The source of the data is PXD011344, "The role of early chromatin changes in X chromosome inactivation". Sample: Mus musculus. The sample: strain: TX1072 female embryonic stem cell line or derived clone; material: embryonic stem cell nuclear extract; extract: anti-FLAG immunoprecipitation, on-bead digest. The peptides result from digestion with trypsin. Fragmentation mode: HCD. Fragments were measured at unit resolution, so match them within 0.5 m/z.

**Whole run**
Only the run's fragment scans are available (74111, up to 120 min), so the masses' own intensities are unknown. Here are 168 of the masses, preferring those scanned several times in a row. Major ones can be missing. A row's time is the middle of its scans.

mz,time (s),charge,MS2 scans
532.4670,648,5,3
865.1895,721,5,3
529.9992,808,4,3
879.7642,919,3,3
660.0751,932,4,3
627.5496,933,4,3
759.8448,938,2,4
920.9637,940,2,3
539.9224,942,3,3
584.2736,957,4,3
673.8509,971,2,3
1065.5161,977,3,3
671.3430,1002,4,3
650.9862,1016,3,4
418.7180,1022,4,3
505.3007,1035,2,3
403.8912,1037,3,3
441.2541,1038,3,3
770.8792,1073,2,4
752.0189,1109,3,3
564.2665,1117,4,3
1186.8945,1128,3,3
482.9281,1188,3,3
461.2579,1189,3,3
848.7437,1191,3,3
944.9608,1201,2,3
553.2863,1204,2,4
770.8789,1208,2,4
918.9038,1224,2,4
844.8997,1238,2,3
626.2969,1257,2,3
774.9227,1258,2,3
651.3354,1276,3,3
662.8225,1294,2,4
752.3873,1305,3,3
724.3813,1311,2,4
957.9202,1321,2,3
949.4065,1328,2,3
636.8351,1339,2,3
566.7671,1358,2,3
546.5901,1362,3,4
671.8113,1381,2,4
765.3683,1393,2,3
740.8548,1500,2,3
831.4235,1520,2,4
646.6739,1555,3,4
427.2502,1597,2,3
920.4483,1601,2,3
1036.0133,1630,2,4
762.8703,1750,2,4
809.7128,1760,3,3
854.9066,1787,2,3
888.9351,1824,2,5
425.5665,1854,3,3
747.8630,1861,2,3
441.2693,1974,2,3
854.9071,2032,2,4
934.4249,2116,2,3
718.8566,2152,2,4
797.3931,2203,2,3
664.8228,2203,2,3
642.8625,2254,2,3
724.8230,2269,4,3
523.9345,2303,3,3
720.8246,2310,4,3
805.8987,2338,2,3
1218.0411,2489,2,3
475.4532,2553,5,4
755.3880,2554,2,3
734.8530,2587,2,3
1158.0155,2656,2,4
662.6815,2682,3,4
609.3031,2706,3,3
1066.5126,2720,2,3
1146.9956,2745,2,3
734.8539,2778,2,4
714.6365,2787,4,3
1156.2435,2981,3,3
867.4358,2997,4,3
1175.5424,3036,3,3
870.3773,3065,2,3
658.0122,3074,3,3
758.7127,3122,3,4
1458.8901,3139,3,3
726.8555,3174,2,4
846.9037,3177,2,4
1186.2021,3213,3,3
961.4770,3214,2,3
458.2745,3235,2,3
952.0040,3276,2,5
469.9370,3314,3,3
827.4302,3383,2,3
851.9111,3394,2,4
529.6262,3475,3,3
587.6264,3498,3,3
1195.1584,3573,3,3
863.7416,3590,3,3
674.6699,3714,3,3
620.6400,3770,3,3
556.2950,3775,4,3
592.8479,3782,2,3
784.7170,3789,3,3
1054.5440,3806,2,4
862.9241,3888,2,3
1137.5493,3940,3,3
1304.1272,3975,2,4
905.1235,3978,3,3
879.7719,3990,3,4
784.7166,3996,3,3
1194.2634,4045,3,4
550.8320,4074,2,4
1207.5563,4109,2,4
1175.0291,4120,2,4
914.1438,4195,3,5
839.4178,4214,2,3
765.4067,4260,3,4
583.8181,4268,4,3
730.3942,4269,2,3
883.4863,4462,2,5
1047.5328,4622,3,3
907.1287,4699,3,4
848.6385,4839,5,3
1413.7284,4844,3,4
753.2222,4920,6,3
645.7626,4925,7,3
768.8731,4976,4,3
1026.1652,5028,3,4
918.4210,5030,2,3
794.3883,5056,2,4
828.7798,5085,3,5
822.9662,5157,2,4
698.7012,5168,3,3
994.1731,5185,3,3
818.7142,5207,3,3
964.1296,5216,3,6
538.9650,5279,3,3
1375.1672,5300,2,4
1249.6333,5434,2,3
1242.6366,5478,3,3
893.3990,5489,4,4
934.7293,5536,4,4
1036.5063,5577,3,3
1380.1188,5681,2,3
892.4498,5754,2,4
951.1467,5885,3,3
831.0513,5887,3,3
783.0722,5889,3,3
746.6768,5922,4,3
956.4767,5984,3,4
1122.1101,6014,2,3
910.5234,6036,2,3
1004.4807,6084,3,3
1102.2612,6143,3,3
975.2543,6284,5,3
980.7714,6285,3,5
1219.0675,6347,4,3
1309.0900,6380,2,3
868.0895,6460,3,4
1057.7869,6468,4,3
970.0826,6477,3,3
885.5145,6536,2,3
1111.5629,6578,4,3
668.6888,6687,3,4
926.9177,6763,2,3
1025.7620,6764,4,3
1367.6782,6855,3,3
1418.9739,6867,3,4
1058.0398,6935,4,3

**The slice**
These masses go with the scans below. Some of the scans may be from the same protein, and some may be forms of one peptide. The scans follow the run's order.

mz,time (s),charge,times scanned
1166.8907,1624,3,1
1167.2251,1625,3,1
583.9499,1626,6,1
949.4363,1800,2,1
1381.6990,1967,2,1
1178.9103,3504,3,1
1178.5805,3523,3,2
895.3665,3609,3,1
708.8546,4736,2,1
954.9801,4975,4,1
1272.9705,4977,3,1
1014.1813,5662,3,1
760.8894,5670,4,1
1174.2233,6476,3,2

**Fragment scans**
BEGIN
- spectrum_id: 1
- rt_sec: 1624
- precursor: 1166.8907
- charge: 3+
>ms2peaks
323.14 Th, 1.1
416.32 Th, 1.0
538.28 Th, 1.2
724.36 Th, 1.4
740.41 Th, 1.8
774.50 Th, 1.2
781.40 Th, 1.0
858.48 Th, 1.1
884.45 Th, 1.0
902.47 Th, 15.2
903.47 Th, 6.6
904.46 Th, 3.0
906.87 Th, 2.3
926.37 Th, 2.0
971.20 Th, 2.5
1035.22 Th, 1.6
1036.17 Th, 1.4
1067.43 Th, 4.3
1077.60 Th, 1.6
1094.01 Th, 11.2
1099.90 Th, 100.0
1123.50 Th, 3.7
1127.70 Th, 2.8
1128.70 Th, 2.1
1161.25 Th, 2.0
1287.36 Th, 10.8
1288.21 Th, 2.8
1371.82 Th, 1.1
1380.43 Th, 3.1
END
Fragment annotation: 906.87 = y16²⁺, 971.20 = y17²⁺, 1067.43 = y27³⁺, 1094.01 = y28-H2O³⁺ or y28-NH3³⁺, 1099.90 = y28³⁺ or y19²⁺, 1123.50 = y29³⁺, 1287.36 = y22²⁺, 1380.43 = y23²⁺
What it could be:
#1 MAPPQSQWPNYEEKPHVHTESNHSSIAIQR, 90%

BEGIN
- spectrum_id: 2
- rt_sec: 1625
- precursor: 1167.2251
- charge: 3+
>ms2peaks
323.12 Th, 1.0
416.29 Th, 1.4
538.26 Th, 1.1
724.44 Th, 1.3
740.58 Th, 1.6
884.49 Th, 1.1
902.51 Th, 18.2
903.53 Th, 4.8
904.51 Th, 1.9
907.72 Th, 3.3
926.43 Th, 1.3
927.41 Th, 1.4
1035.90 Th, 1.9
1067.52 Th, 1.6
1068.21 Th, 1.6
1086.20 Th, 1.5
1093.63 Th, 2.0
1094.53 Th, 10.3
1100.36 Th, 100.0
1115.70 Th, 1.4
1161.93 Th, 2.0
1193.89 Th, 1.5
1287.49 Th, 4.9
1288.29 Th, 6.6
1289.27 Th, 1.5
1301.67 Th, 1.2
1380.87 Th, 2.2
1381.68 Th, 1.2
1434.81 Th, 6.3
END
Fragment annotation: 907.72 = y16²⁺, 1287.49 = y22²⁺, 1380.87 = y23²⁺
What it could be:
#1 MAPPQSQWPNYEEKPHVHTESN[Deamidated]HSSIAIQR, 25%
#2 MAPPQSQWPNYEEKPHVHTESNHSSIAIQR isolated at M+1, 10%
#3 MAPPQSQWPNYEEKPHVHTESNHSSIAIQ[Deamidated]R, 5%

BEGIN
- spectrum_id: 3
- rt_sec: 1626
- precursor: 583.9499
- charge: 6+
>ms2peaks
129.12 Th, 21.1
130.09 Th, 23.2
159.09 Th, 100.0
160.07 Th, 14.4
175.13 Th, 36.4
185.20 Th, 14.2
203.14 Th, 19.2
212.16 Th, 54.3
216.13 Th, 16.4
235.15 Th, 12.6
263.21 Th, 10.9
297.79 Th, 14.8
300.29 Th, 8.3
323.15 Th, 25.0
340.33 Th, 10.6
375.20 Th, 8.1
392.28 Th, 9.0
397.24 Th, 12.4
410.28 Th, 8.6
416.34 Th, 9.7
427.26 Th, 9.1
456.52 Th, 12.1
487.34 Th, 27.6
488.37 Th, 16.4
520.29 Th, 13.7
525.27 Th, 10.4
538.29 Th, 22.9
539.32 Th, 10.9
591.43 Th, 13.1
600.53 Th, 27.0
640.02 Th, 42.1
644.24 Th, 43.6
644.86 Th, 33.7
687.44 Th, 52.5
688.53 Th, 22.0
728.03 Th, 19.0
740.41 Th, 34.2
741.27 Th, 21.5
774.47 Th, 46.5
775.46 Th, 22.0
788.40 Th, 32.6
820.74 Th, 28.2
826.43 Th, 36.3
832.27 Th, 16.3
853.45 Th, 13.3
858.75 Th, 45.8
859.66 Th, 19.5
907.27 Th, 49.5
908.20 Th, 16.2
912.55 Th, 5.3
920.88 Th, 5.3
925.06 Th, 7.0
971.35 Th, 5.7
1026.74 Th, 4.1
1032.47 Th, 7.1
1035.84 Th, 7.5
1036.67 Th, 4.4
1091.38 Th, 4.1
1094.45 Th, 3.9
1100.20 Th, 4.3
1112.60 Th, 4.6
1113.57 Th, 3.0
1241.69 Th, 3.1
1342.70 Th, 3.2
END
Fragment annotation: 159.09 = immonium W, 175.13 = y1, 185.20 = b2-H2O, 203.14 = b2, 263.21 = b5²⁺, 300.29 = b3, 397.24 = b4, 416.34 = y3, 456.52 = y8²⁺, 487.34 = y4, 525.27 = b5, 600.53 = y5, 687.44 = y6, 688.53 = y6 13C, 740.41 = b7, 774.47 = y7, 775.46 = y7 13C, 788.40 = y20³⁺, 826.43 = y21³⁺, 858.75 = y15²⁺ or y22³⁺, 907.27 = y16²⁺, 920.88 = y23³⁺, 971.35 = y17²⁺, 1026.74 = y18-H2O²⁺, 1035.84 = y18²⁺, 1100.20 = y19²⁺, 1112.60 = y10, 1113.57 = y10 13C, 1241.69 = y11, 1342.70 = y12
What it could be:
#1 MAPPQSQWPNYEEKPHVHTESNHSSIAIQR, 99%

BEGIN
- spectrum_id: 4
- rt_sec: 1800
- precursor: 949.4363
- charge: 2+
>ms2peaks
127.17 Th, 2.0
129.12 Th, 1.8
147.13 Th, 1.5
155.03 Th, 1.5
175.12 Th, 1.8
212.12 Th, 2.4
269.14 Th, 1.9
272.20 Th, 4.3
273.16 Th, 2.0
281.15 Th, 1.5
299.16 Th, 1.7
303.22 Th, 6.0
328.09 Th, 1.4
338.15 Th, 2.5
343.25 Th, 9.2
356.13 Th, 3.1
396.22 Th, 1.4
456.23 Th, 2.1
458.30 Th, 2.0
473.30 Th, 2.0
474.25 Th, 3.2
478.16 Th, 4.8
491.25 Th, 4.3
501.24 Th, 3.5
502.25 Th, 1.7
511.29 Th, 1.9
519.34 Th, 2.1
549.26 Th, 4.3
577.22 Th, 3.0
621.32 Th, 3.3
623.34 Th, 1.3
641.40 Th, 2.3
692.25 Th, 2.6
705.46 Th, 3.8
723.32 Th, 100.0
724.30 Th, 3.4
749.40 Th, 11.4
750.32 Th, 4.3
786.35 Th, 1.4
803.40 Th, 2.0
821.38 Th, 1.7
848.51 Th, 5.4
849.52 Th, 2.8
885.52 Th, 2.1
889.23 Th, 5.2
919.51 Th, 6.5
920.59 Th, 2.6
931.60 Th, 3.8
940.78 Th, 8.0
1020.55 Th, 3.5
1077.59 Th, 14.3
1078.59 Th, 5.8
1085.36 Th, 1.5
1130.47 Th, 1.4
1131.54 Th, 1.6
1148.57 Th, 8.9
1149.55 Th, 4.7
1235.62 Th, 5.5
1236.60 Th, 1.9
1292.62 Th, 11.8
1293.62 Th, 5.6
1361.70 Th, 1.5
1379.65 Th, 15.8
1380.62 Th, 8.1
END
Fragment annotation: 127.17 = a2, 175.12 = y1, 269.14 = b3, 272.20 = y2, 338.15 = b4-H2O, 343.25 = y3, 356.13 = b4, 458.30 = y4, 491.25 = a5, 501.24 = b5-H2O, 519.34 = b5, 621.32 = y5, 692.25 = y6, 749.40 = y7, 750.32 = b8, 803.40 = b9-H2O, 821.38 = b9, 848.51 = y8, 849.52 = y8 13C, 919.51 = y9, 920.59 = y9 13C, 940.78 = prec-H2O²⁺, 1020.55 = y10, 1077.59 = y11, 1078.59 = y11 13C, 1148.57 = y12, 1149.55 = b13, 1235.62 = y13, 1236.60 = y13 13C, 1292.62 = y14, 1293.62 = y14 13C, 1361.70 = y15-H2O, 1379.65 = y15, 1380.62 = y15 13C
What it could be:
#1 GPNSYSGSAGTAVGAYDAPR, 99%

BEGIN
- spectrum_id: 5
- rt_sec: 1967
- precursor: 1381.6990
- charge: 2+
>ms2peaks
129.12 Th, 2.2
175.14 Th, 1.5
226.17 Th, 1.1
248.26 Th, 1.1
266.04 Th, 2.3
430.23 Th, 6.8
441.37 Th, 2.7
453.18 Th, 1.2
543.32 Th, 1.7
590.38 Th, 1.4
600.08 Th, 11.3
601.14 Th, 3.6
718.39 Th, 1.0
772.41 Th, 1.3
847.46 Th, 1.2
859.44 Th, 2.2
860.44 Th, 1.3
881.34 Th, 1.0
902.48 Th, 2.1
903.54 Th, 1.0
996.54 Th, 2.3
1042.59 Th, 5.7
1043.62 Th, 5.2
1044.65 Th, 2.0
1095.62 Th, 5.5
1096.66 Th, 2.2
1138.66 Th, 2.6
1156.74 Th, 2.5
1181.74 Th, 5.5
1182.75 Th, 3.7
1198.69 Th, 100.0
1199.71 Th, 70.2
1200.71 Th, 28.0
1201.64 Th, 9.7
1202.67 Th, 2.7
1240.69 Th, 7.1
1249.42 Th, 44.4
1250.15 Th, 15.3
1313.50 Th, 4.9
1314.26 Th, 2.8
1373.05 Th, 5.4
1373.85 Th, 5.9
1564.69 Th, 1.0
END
Fragment annotation: 175.14 = y1, 266.04 = b2, 430.23 = y4, 543.32 = y5, 590.38 = b6, 718.39 = b7, 772.41 = y8, 847.46 = b8, 859.44 = y9, 860.44 = y9 13C, 996.54 = y10, 1095.62 = y11, 1096.66 = y11 13C, 1249.42 = y25²⁺, 1313.50 = y26²⁺
What it could be:
#1 HKPGAVQETTFELGGDVHSGTALPASR, 99%

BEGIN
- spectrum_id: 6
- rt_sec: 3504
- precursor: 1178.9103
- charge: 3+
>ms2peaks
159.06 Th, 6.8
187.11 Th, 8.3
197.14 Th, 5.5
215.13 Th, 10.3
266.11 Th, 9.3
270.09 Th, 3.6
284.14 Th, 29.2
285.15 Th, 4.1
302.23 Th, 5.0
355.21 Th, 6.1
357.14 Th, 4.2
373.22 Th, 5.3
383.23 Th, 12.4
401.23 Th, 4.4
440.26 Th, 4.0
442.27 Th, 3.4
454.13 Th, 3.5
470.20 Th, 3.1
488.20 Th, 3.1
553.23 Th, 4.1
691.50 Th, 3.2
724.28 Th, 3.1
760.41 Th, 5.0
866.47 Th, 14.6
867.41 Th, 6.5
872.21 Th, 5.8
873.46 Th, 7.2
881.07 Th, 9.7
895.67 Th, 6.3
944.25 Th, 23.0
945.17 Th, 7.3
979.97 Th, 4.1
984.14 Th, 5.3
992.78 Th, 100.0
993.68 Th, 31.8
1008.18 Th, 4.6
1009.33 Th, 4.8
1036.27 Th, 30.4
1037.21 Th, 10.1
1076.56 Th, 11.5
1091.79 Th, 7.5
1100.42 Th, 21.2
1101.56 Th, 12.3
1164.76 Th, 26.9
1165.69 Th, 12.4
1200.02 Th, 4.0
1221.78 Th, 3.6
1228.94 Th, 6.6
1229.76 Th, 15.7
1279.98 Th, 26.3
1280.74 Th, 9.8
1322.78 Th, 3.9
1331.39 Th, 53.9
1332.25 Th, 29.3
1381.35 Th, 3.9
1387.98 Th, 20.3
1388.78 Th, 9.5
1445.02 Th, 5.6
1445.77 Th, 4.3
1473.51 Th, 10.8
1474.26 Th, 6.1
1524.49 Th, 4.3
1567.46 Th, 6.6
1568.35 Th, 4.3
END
Fragment annotation: 187.11 = a2, 197.14 = b2-H2O, 215.13 = b2, 284.14 = b3-H2O, 302.23 = b3, 373.22 = a4, 383.23 = b4-H2O, 401.23 = b4, 470.20 = b5-H2O, 488.20 = b5, 760.41 = b8, 866.47 = y7, 867.41 = y7 13C, 873.46 = b9, 895.67 = y15²⁺, 944.25 = y16²⁺, 992.78 = y17²⁺, 1036.27 = y18²⁺, 1076.56 = y9, 1100.42 = y19²⁺, 1164.76 = y20²⁺, 1229.76 = b23²⁺, 1279.98 = y22²⁺, 1331.39 = y23²⁺, 1387.98 = y24²⁺, 1445.02 = y25²⁺, 1473.51 = y26²⁺, 1567.46 = y28²⁺
What it could be:
#1 ITSVSTGNLCTEEQSPPPRPEAYPIPTQTYTR isolated at M+1, 45%
#2 ITSVSTGNLCTEEQ[Deamidated]SPPPRPEAYPIPTQTYTR, 40%

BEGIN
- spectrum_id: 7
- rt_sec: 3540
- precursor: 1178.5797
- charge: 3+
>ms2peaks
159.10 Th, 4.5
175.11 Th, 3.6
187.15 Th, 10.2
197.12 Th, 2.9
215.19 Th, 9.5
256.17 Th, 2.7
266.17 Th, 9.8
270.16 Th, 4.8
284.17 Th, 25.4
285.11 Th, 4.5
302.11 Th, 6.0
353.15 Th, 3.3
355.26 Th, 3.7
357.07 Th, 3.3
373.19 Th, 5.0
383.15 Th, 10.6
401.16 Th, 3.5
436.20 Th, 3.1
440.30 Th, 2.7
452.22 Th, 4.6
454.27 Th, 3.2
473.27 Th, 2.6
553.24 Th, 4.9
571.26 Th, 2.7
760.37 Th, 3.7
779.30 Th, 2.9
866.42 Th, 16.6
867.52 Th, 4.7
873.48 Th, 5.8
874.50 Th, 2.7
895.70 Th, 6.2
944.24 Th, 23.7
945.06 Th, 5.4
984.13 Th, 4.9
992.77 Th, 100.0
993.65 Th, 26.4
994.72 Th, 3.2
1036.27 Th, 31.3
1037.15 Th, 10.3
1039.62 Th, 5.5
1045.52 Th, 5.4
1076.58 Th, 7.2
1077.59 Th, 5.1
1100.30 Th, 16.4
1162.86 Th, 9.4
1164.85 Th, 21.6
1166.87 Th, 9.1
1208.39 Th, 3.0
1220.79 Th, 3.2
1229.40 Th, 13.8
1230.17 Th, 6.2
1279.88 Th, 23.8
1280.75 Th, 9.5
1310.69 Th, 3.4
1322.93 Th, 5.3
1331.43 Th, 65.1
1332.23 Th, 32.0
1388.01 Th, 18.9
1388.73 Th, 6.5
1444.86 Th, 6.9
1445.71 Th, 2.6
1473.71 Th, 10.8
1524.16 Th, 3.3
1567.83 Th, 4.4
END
Fragment annotation: 175.11 = y1, 187.15 = a2, 197.12 = b2-H2O, 215.19 = b2, 284.17 = b3-H2O, 302.11 = b3, 383.15 = b4-H2O, 401.16 = b4, 571.26 = b6-H2O, 760.37 = b8, 866.42 = y7, 867.52 = y7 13C, 873.48 = b9, 874.50 = b9 13C, 895.70 = y15²⁺, 944.24 = y16²⁺, 992.77 = y17²⁺, 1036.27 = y18²⁺, 1076.58 = y9, 1100.30 = y19²⁺, 1164.85 = y20²⁺, 1229.40 = y21²⁺ or b23²⁺, 1279.88 = y22²⁺, 1310.69 = y11, 1331.43 = y23²⁺, 1388.01 = y24²⁺, 1444.86 = y25²⁺
What it could be:
#1 ITSVSTGNLCTEEQSPPPRPEAYPIPTQTYTR, 99%

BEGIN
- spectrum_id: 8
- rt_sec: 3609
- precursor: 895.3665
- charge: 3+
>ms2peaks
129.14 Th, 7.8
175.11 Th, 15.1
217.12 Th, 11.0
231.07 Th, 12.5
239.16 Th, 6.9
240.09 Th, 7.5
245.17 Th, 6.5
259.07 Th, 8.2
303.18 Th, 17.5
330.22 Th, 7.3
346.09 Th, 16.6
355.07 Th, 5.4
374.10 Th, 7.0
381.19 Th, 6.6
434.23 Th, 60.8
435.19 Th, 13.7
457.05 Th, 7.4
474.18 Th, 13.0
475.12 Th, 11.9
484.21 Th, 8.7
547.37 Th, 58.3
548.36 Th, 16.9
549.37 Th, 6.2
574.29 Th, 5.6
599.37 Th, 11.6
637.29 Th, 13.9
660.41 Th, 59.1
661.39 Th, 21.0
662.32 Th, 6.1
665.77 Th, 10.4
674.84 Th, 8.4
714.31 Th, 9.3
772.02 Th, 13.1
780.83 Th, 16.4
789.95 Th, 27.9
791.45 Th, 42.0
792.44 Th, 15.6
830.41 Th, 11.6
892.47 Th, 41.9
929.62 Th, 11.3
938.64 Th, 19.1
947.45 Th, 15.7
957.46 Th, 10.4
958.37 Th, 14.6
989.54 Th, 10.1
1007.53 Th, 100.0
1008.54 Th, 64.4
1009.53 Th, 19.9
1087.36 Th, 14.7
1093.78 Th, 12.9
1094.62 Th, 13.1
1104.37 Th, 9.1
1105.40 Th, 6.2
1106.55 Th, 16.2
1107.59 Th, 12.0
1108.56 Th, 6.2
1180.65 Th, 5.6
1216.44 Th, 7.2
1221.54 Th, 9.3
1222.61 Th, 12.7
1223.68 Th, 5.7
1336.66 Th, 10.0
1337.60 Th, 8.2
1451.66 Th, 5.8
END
Fragment annotation: 129.14 = b2²⁺, 175.11 = y1, 239.16 = b2-H2O, 240.09 = b2-NH3, 303.18 = y2, 355.07 = b3-NH3, 434.23 = y3, 435.19 = y3 13C, 484.21 = b4-NH3, 547.37 = y4, 548.36 = y4 13C, 660.41 = y5, 661.39 = y5 13C, 665.77 = b11-H2O²⁺, 674.84 = b11²⁺, 714.31 = b6-NH3, 780.83 = b13-H2O²⁺, 789.95 = b13²⁺, 791.45 = y6, 792.44 = y6 13C, 830.41 = b14-H2O²⁺, 892.47 = y7, 947.45 = b16²⁺, 958.37 = b8-NH3, 989.54 = y8-H2O, 1007.53 = y8, 1008.54 = y8 13C, 1087.36 = b9-NH3, 1104.37 = b9, 1105.40 = b9 13C, 1106.55 = y9, 1107.59 = y9 13C, 1216.44 = b10-NH3, 1221.54 = y10, 1336.66 = y11, 1337.60 = y11 13C, 1451.66 = y12
What it could be:
#1 QKDEDDDEEEDDDVDTMLIMQR, 99%

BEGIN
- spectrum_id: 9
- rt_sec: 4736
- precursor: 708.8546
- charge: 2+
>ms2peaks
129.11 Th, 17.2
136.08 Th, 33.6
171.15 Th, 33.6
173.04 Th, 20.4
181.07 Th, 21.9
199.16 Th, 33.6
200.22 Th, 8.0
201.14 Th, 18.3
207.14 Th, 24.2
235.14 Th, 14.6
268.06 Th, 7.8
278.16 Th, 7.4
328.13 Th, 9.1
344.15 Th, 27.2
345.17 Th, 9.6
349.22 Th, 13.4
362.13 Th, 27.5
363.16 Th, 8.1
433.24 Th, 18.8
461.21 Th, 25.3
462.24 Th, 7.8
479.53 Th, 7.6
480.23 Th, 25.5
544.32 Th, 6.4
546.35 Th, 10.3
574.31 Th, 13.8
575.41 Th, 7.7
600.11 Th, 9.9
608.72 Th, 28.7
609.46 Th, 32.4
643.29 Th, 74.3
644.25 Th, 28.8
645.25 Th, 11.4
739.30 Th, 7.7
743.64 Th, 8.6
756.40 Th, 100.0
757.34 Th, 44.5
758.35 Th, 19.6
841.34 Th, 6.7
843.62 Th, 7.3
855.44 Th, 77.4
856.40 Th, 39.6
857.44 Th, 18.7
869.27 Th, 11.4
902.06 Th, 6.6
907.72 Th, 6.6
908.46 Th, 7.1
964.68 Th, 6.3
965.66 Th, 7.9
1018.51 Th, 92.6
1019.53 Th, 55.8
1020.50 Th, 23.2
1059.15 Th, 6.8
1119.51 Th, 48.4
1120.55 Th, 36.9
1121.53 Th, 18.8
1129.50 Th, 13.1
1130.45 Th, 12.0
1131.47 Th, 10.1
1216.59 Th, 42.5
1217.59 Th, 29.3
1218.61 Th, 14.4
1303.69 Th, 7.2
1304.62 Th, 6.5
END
Fragment annotation: 136.08 = immonium Y, 173.04 = a2, 201.14 = b2, 278.16 = y2, 349.22 = y3, 480.23 = y4, 544.32 = b5-H2O, 608.72 = y10²⁺, 643.29 = y5, 644.25 = y5 13C, 739.30 = y6-NH3, 756.40 = y6, 757.34 = y6 13C, 855.44 = y7, 856.40 = y7 13C, 1018.51 = y8, 1019.53 = y8 13C, 1119.51 = y9, 1120.55 = y9 13C, 1216.59 = y10, 1217.59 = y10 13C, 1303.69 = y11, 1304.62 = y11 13C
What it could be:
#1 LSPTYVLYMACR, 99%

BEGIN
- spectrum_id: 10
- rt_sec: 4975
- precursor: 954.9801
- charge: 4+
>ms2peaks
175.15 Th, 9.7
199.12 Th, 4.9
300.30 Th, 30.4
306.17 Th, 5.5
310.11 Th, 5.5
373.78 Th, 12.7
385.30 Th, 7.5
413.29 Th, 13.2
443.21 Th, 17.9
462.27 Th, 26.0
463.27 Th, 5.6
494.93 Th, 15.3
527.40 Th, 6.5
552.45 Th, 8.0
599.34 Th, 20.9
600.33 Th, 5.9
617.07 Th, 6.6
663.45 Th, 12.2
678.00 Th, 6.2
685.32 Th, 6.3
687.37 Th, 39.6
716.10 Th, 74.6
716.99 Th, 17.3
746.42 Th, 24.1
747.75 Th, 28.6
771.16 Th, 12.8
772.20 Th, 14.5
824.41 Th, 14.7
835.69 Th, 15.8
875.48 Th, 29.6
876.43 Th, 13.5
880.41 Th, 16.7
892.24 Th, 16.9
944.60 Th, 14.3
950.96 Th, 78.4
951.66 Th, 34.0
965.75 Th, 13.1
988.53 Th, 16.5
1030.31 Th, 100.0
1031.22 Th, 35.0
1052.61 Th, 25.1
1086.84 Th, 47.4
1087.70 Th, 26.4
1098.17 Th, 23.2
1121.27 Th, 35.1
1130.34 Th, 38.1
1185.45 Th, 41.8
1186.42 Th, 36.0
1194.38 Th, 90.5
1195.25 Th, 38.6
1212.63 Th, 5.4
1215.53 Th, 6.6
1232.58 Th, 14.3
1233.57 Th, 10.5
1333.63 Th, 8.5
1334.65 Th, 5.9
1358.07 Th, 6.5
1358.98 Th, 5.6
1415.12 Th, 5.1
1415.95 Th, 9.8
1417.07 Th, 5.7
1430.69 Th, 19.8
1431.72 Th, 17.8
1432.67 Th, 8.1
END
Fragment annotation: 175.15 = y1, 300.30 = b3 or y5²⁺, 306.17 = y2, 373.78 = y6²⁺, 385.30 = a4, 413.29 = b4, 462.27 = y4, 463.27 = y4 13C, 494.93 = y8²⁺, 552.45 = y9²⁺, 599.34 = y5, 600.33 = y5 13C, 617.07 = y10²⁺, 663.45 = b6, 687.37 = b17³⁺, 716.10 = y12²⁺, 746.42 = y6, 835.69 = b14²⁺, 875.48 = y7, 876.43 = y7 13C, 892.24 = b15²⁺, 944.60 = y16²⁺ or y24³⁺, 965.75 = b16²⁺, 988.53 = y8, 1030.31 = b17²⁺, 1086.84 = b18²⁺, 1098.17 = y27³⁺, 1121.27 = b19-H2O²⁺, 1130.34 = b19²⁺, 1194.38 = b20²⁺, 1215.53 = y10-NH3, 1232.58 = y10, 1233.57 = y10 13C, 1333.63 = y11, 1334.65 = y11 13C, 1415.12 = b24²⁺, 1430.69 = y12, 1431.72 = y12 13C
What it could be:
#1 LADIIHHWNANRLDLFEISQPTEDLEFHGVMR, 99%

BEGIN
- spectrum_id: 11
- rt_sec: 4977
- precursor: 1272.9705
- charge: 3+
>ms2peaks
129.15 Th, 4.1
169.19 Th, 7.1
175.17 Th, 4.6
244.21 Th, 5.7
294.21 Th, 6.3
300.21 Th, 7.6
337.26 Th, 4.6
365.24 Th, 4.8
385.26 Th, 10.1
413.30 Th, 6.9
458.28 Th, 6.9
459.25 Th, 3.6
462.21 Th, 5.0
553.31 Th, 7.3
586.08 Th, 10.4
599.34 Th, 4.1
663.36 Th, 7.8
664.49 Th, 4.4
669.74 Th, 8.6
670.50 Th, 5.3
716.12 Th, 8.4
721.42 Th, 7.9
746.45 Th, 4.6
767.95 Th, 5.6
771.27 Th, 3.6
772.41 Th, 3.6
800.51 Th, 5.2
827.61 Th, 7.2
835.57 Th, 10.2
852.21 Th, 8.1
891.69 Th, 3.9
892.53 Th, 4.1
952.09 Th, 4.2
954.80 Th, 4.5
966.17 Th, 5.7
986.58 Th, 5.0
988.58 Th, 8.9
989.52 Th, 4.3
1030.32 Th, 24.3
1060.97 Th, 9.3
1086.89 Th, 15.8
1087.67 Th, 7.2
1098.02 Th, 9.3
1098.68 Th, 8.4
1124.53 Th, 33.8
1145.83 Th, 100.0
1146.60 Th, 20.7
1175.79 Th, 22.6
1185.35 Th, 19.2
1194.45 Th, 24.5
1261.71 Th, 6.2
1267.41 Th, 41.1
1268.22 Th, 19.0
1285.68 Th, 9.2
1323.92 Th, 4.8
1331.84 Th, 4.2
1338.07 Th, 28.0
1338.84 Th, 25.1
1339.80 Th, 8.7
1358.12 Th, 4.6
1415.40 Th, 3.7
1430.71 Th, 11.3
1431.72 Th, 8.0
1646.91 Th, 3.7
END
Same neutral mass as scan 10, in a different charge state and at about the same time. The peaks in common include scan 10's y1, y4, y5, y6, y8, y12, y12²⁺ and y27³⁺.
Fragment annotation: 175.17 = y1, 300.21 = b3, 385.26 = a4, 413.30 = b4, 462.21 = y4, 599.34 = y5, 663.36 = b6, 664.49 = b6 13C, 716.12 = y12²⁺, 721.42 = b12²⁺, 746.45 = y6, 800.51 = b7, 835.57 = b14²⁺, 986.58 = b8, 988.58 = y8, 989.52 = y8 13C, 1030.32 = b17²⁺, 1086.89 = b18²⁺, 1098.02 = y27³⁺, 1185.35 = b20-H2O²⁺, 1194.45 = b20²⁺, 1285.68 = b11, 1323.92 = y22²⁺, 1415.40 = b24²⁺, 1430.71 = y12, 1431.72 = y12 13C
What it could be:
#1 LADIIHHWNANRLDLFEISQPTEDLEFHGVMR, 99%

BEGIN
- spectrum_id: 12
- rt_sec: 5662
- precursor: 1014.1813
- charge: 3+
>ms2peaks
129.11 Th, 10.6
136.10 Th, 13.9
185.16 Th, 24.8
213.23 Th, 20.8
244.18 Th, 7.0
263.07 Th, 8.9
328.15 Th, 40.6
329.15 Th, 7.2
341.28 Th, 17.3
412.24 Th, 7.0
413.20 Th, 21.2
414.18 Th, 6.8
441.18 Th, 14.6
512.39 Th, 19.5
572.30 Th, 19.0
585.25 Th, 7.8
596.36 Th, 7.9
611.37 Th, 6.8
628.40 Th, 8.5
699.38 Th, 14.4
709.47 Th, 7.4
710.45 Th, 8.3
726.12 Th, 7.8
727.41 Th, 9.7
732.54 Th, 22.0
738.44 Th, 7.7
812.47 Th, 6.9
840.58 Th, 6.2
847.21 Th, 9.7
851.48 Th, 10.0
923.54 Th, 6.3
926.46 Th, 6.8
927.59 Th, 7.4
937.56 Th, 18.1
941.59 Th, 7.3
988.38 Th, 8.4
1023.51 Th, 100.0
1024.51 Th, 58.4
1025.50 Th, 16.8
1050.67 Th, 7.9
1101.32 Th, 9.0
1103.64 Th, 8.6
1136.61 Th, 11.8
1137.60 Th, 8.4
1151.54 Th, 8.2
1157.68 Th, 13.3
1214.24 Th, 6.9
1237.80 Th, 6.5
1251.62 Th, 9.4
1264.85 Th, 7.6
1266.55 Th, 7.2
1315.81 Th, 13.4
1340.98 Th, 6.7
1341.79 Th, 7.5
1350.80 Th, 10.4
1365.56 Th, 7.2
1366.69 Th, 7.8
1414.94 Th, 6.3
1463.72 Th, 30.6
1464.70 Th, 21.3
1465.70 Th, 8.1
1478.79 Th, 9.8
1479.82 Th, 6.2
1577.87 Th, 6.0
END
Fragment annotation: 129.11 = y1-H2O, 136.10 = immonium Y, 185.16 = a2, 213.23 = b2, 341.28 = b3, 412.24 = b4, 512.39 = y9²⁺, 585.25 = y5, 596.36 = b6-H2O, 699.38 = y6, 709.47 = b7-H2O, 710.45 = b7-NH3, 727.41 = b7, 732.54 = y13²⁺, 812.47 = y7, 840.58 = b8, 923.54 = b9-H2O, 926.46 = y8, 927.59 = y16²⁺, 941.59 = b9, 1023.51 = y9, 1024.51 = y9 13C, 1050.67 = y18²⁺, 1101.32 = y19²⁺, 1136.61 = y10, 1137.60 = y10 13C, 1157.68 = y20²⁺, 1214.24 = y21²⁺, 1251.62 = y11, 1264.85 = y22²⁺, 1315.81 = b12, 1341.79 = y24-H2O²⁺, 1350.80 = y24²⁺, 1366.69 = y12, 1414.94 = y25²⁺, 1463.72 = y13, 1464.70 = y13 13C, 1478.79 = b13, 1479.82 = b13 13C, 1577.87 = b14
What it could be:
#1 IVQATTLLTMDKYVPDDIPNINSTCFK, 99%

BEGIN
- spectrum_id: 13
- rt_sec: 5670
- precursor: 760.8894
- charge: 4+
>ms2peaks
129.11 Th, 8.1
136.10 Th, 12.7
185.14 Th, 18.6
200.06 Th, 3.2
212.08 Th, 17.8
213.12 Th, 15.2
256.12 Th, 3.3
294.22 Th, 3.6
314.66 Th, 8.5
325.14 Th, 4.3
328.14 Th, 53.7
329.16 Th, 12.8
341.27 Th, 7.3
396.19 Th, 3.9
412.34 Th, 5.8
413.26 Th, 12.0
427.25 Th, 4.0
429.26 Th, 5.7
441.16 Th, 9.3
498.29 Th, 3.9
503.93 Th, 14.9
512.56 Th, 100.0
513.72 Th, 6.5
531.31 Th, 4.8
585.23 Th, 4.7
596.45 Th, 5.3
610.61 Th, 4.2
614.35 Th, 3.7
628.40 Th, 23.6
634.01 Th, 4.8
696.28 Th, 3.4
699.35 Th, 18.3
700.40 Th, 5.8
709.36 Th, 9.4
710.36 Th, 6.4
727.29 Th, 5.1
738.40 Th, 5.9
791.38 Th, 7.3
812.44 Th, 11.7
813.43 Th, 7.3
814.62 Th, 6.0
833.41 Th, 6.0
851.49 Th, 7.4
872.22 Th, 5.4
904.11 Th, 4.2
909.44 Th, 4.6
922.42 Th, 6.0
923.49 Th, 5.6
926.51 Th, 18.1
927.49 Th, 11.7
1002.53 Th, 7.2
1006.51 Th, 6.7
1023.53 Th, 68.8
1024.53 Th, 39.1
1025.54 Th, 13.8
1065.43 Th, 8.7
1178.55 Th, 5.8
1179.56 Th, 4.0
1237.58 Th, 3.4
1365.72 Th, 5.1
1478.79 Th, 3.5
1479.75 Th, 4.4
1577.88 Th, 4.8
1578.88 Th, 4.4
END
The same neutral mass as scan 12, in a different charge state and at about the same time. Recurring here: that scan's b13, b14, y5, y6, y7, y8, y9 and y9²⁺.
Fragment annotation: 129.11 = y1-H2O, 136.10 = immonium Y, 185.14 = a2, 294.22 = y2, 341.27 = b3, 412.34 = b4, 498.29 = y4, 512.56 = y9²⁺, 585.23 = y5, 596.45 = b6-H2O, 614.35 = b6, 699.35 = y6, 700.40 = y6 13C, 709.36 = b7-H2O, 812.44 = y7, 813.43 = y7 13C, 909.44 = y8-NH3, 926.51 = y8, 1006.51 = y9-NH3, 1023.53 = y9, 1024.53 = y9 13C, 1478.79 = b13, 1577.88 = b14, 1578.88 = b14 13C
What it could be:
#1 IVQATTLLTMDKYVPDDIPNINSTCFK, 99%

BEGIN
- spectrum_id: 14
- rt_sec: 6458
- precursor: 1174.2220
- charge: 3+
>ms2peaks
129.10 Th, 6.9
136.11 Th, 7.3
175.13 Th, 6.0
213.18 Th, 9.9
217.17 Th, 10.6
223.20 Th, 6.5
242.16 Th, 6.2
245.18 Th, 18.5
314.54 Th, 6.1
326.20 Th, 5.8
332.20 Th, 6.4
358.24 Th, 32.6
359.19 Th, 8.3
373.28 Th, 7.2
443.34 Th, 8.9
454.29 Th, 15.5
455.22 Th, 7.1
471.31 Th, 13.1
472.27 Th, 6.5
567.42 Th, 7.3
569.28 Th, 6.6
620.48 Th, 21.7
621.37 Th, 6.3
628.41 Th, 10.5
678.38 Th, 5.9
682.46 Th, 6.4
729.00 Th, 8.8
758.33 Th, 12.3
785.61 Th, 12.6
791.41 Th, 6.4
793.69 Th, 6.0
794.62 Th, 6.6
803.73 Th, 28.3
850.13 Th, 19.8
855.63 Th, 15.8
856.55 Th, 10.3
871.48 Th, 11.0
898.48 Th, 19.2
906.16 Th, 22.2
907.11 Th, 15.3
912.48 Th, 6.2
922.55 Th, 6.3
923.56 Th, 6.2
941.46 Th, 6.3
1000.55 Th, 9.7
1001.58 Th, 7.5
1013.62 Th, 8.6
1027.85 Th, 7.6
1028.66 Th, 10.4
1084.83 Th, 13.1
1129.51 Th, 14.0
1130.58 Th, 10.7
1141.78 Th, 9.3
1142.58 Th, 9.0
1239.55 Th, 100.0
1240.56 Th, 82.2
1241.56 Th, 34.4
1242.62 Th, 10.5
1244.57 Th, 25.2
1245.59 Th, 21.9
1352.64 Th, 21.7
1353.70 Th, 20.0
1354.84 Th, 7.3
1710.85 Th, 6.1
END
Fragment annotation: 136.11 = immonium Y, 242.16 = b3-H2O, 373.28 = y3, 471.31 = y4-NH3, 620.48 = y11²⁺, 678.38 = y6, 729.00 = b13²⁺, 758.33 = b7, 785.61 = b14²⁺, 850.13 = b15²⁺, 855.63 = y15²⁺, 871.48 = b8, 898.48 = y8, 1000.55 = b9, 1001.58 = b9 13C, 1013.62 = y9, 1028.66 = b18²⁺, 1084.83 = b19²⁺, 1129.51 = b10, 1130.58 = b10 13C, 1141.78 = b20²⁺, 1239.55 = y11, 1240.56 = y11 13C, 1244.57 = b11, 1245.59 = b11 13C, 1352.64 = y12, 1353.70 = y12 13C
What it could be:
#1 SDGRDVQLEEDPDLQ[Deamidated]LPFLLPEDGYSCDVVR, 45%
#2 SDGRDVQLEEDPDLQLPFLLPEDGYSCDVVR isolated at M+1, 30%

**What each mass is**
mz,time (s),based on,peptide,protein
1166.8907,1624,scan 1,MAPPQSQWPNYEEKPHVHTESNHSSIAIQR,Afdn
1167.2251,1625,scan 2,MAPPQSQWPNYEEKPHVHTESN[Deamidated]HSSIAIQR (only a guess),"Afdn, if the peptide is right"
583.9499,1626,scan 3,MAPPQSQWPNYEEKPHVHTESNHSSIAIQR,Afdn
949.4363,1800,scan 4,GPNSYSGSAGTAVGAYDAPR,Afdn
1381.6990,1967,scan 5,HKPGAVQETTFELGGDVHSGTALPASR,Afdn
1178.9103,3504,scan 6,ITSVSTGNLCTEEQSPPPRPEAYPIPTQTYTR isolated at M+1 (modification uncertain),Afdn
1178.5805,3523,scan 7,ITSVSTGNLCTEEQSPPPRPEAYPIPTQTYTR,Afdn
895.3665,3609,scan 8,QKDEDDDEEEDDDVDTMLIMQR,Afdn
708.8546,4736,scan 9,LSPTYVLYMACR,Afdn
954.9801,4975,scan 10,LADIIHHWNANRLDLFEISQPTEDLEFHGVMR,Afdn
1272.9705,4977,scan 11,LADIIHHWNANRLDLFEISQPTEDLEFHGVMR,Afdn
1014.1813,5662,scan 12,IVQATTLLTMDKYVPDDIPNINSTCFK,Afdn
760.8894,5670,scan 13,IVQATTLLTMDKYVPDDIPNINSTCFK,Afdn
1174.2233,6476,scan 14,SDGRDVQLEEDPDLQ[Deamidated]LPFLLPEDGYSCDVVR (only a guess),"Afdn, if the peptide is right"

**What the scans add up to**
- Scans 1, 3, 4, 5, 6, 7, 8, 9, 10, 11, 12 and 13: 8 peptides of Afadin (Afdn, Q9QZQ1). These scans cover residues 13-44, 524-550, 632-643, 846-872, 1197-1228, 1242-1271, 1573-1594 and 1742-1761 of its 1820 residues. Scans 2 and 14 may belong here too.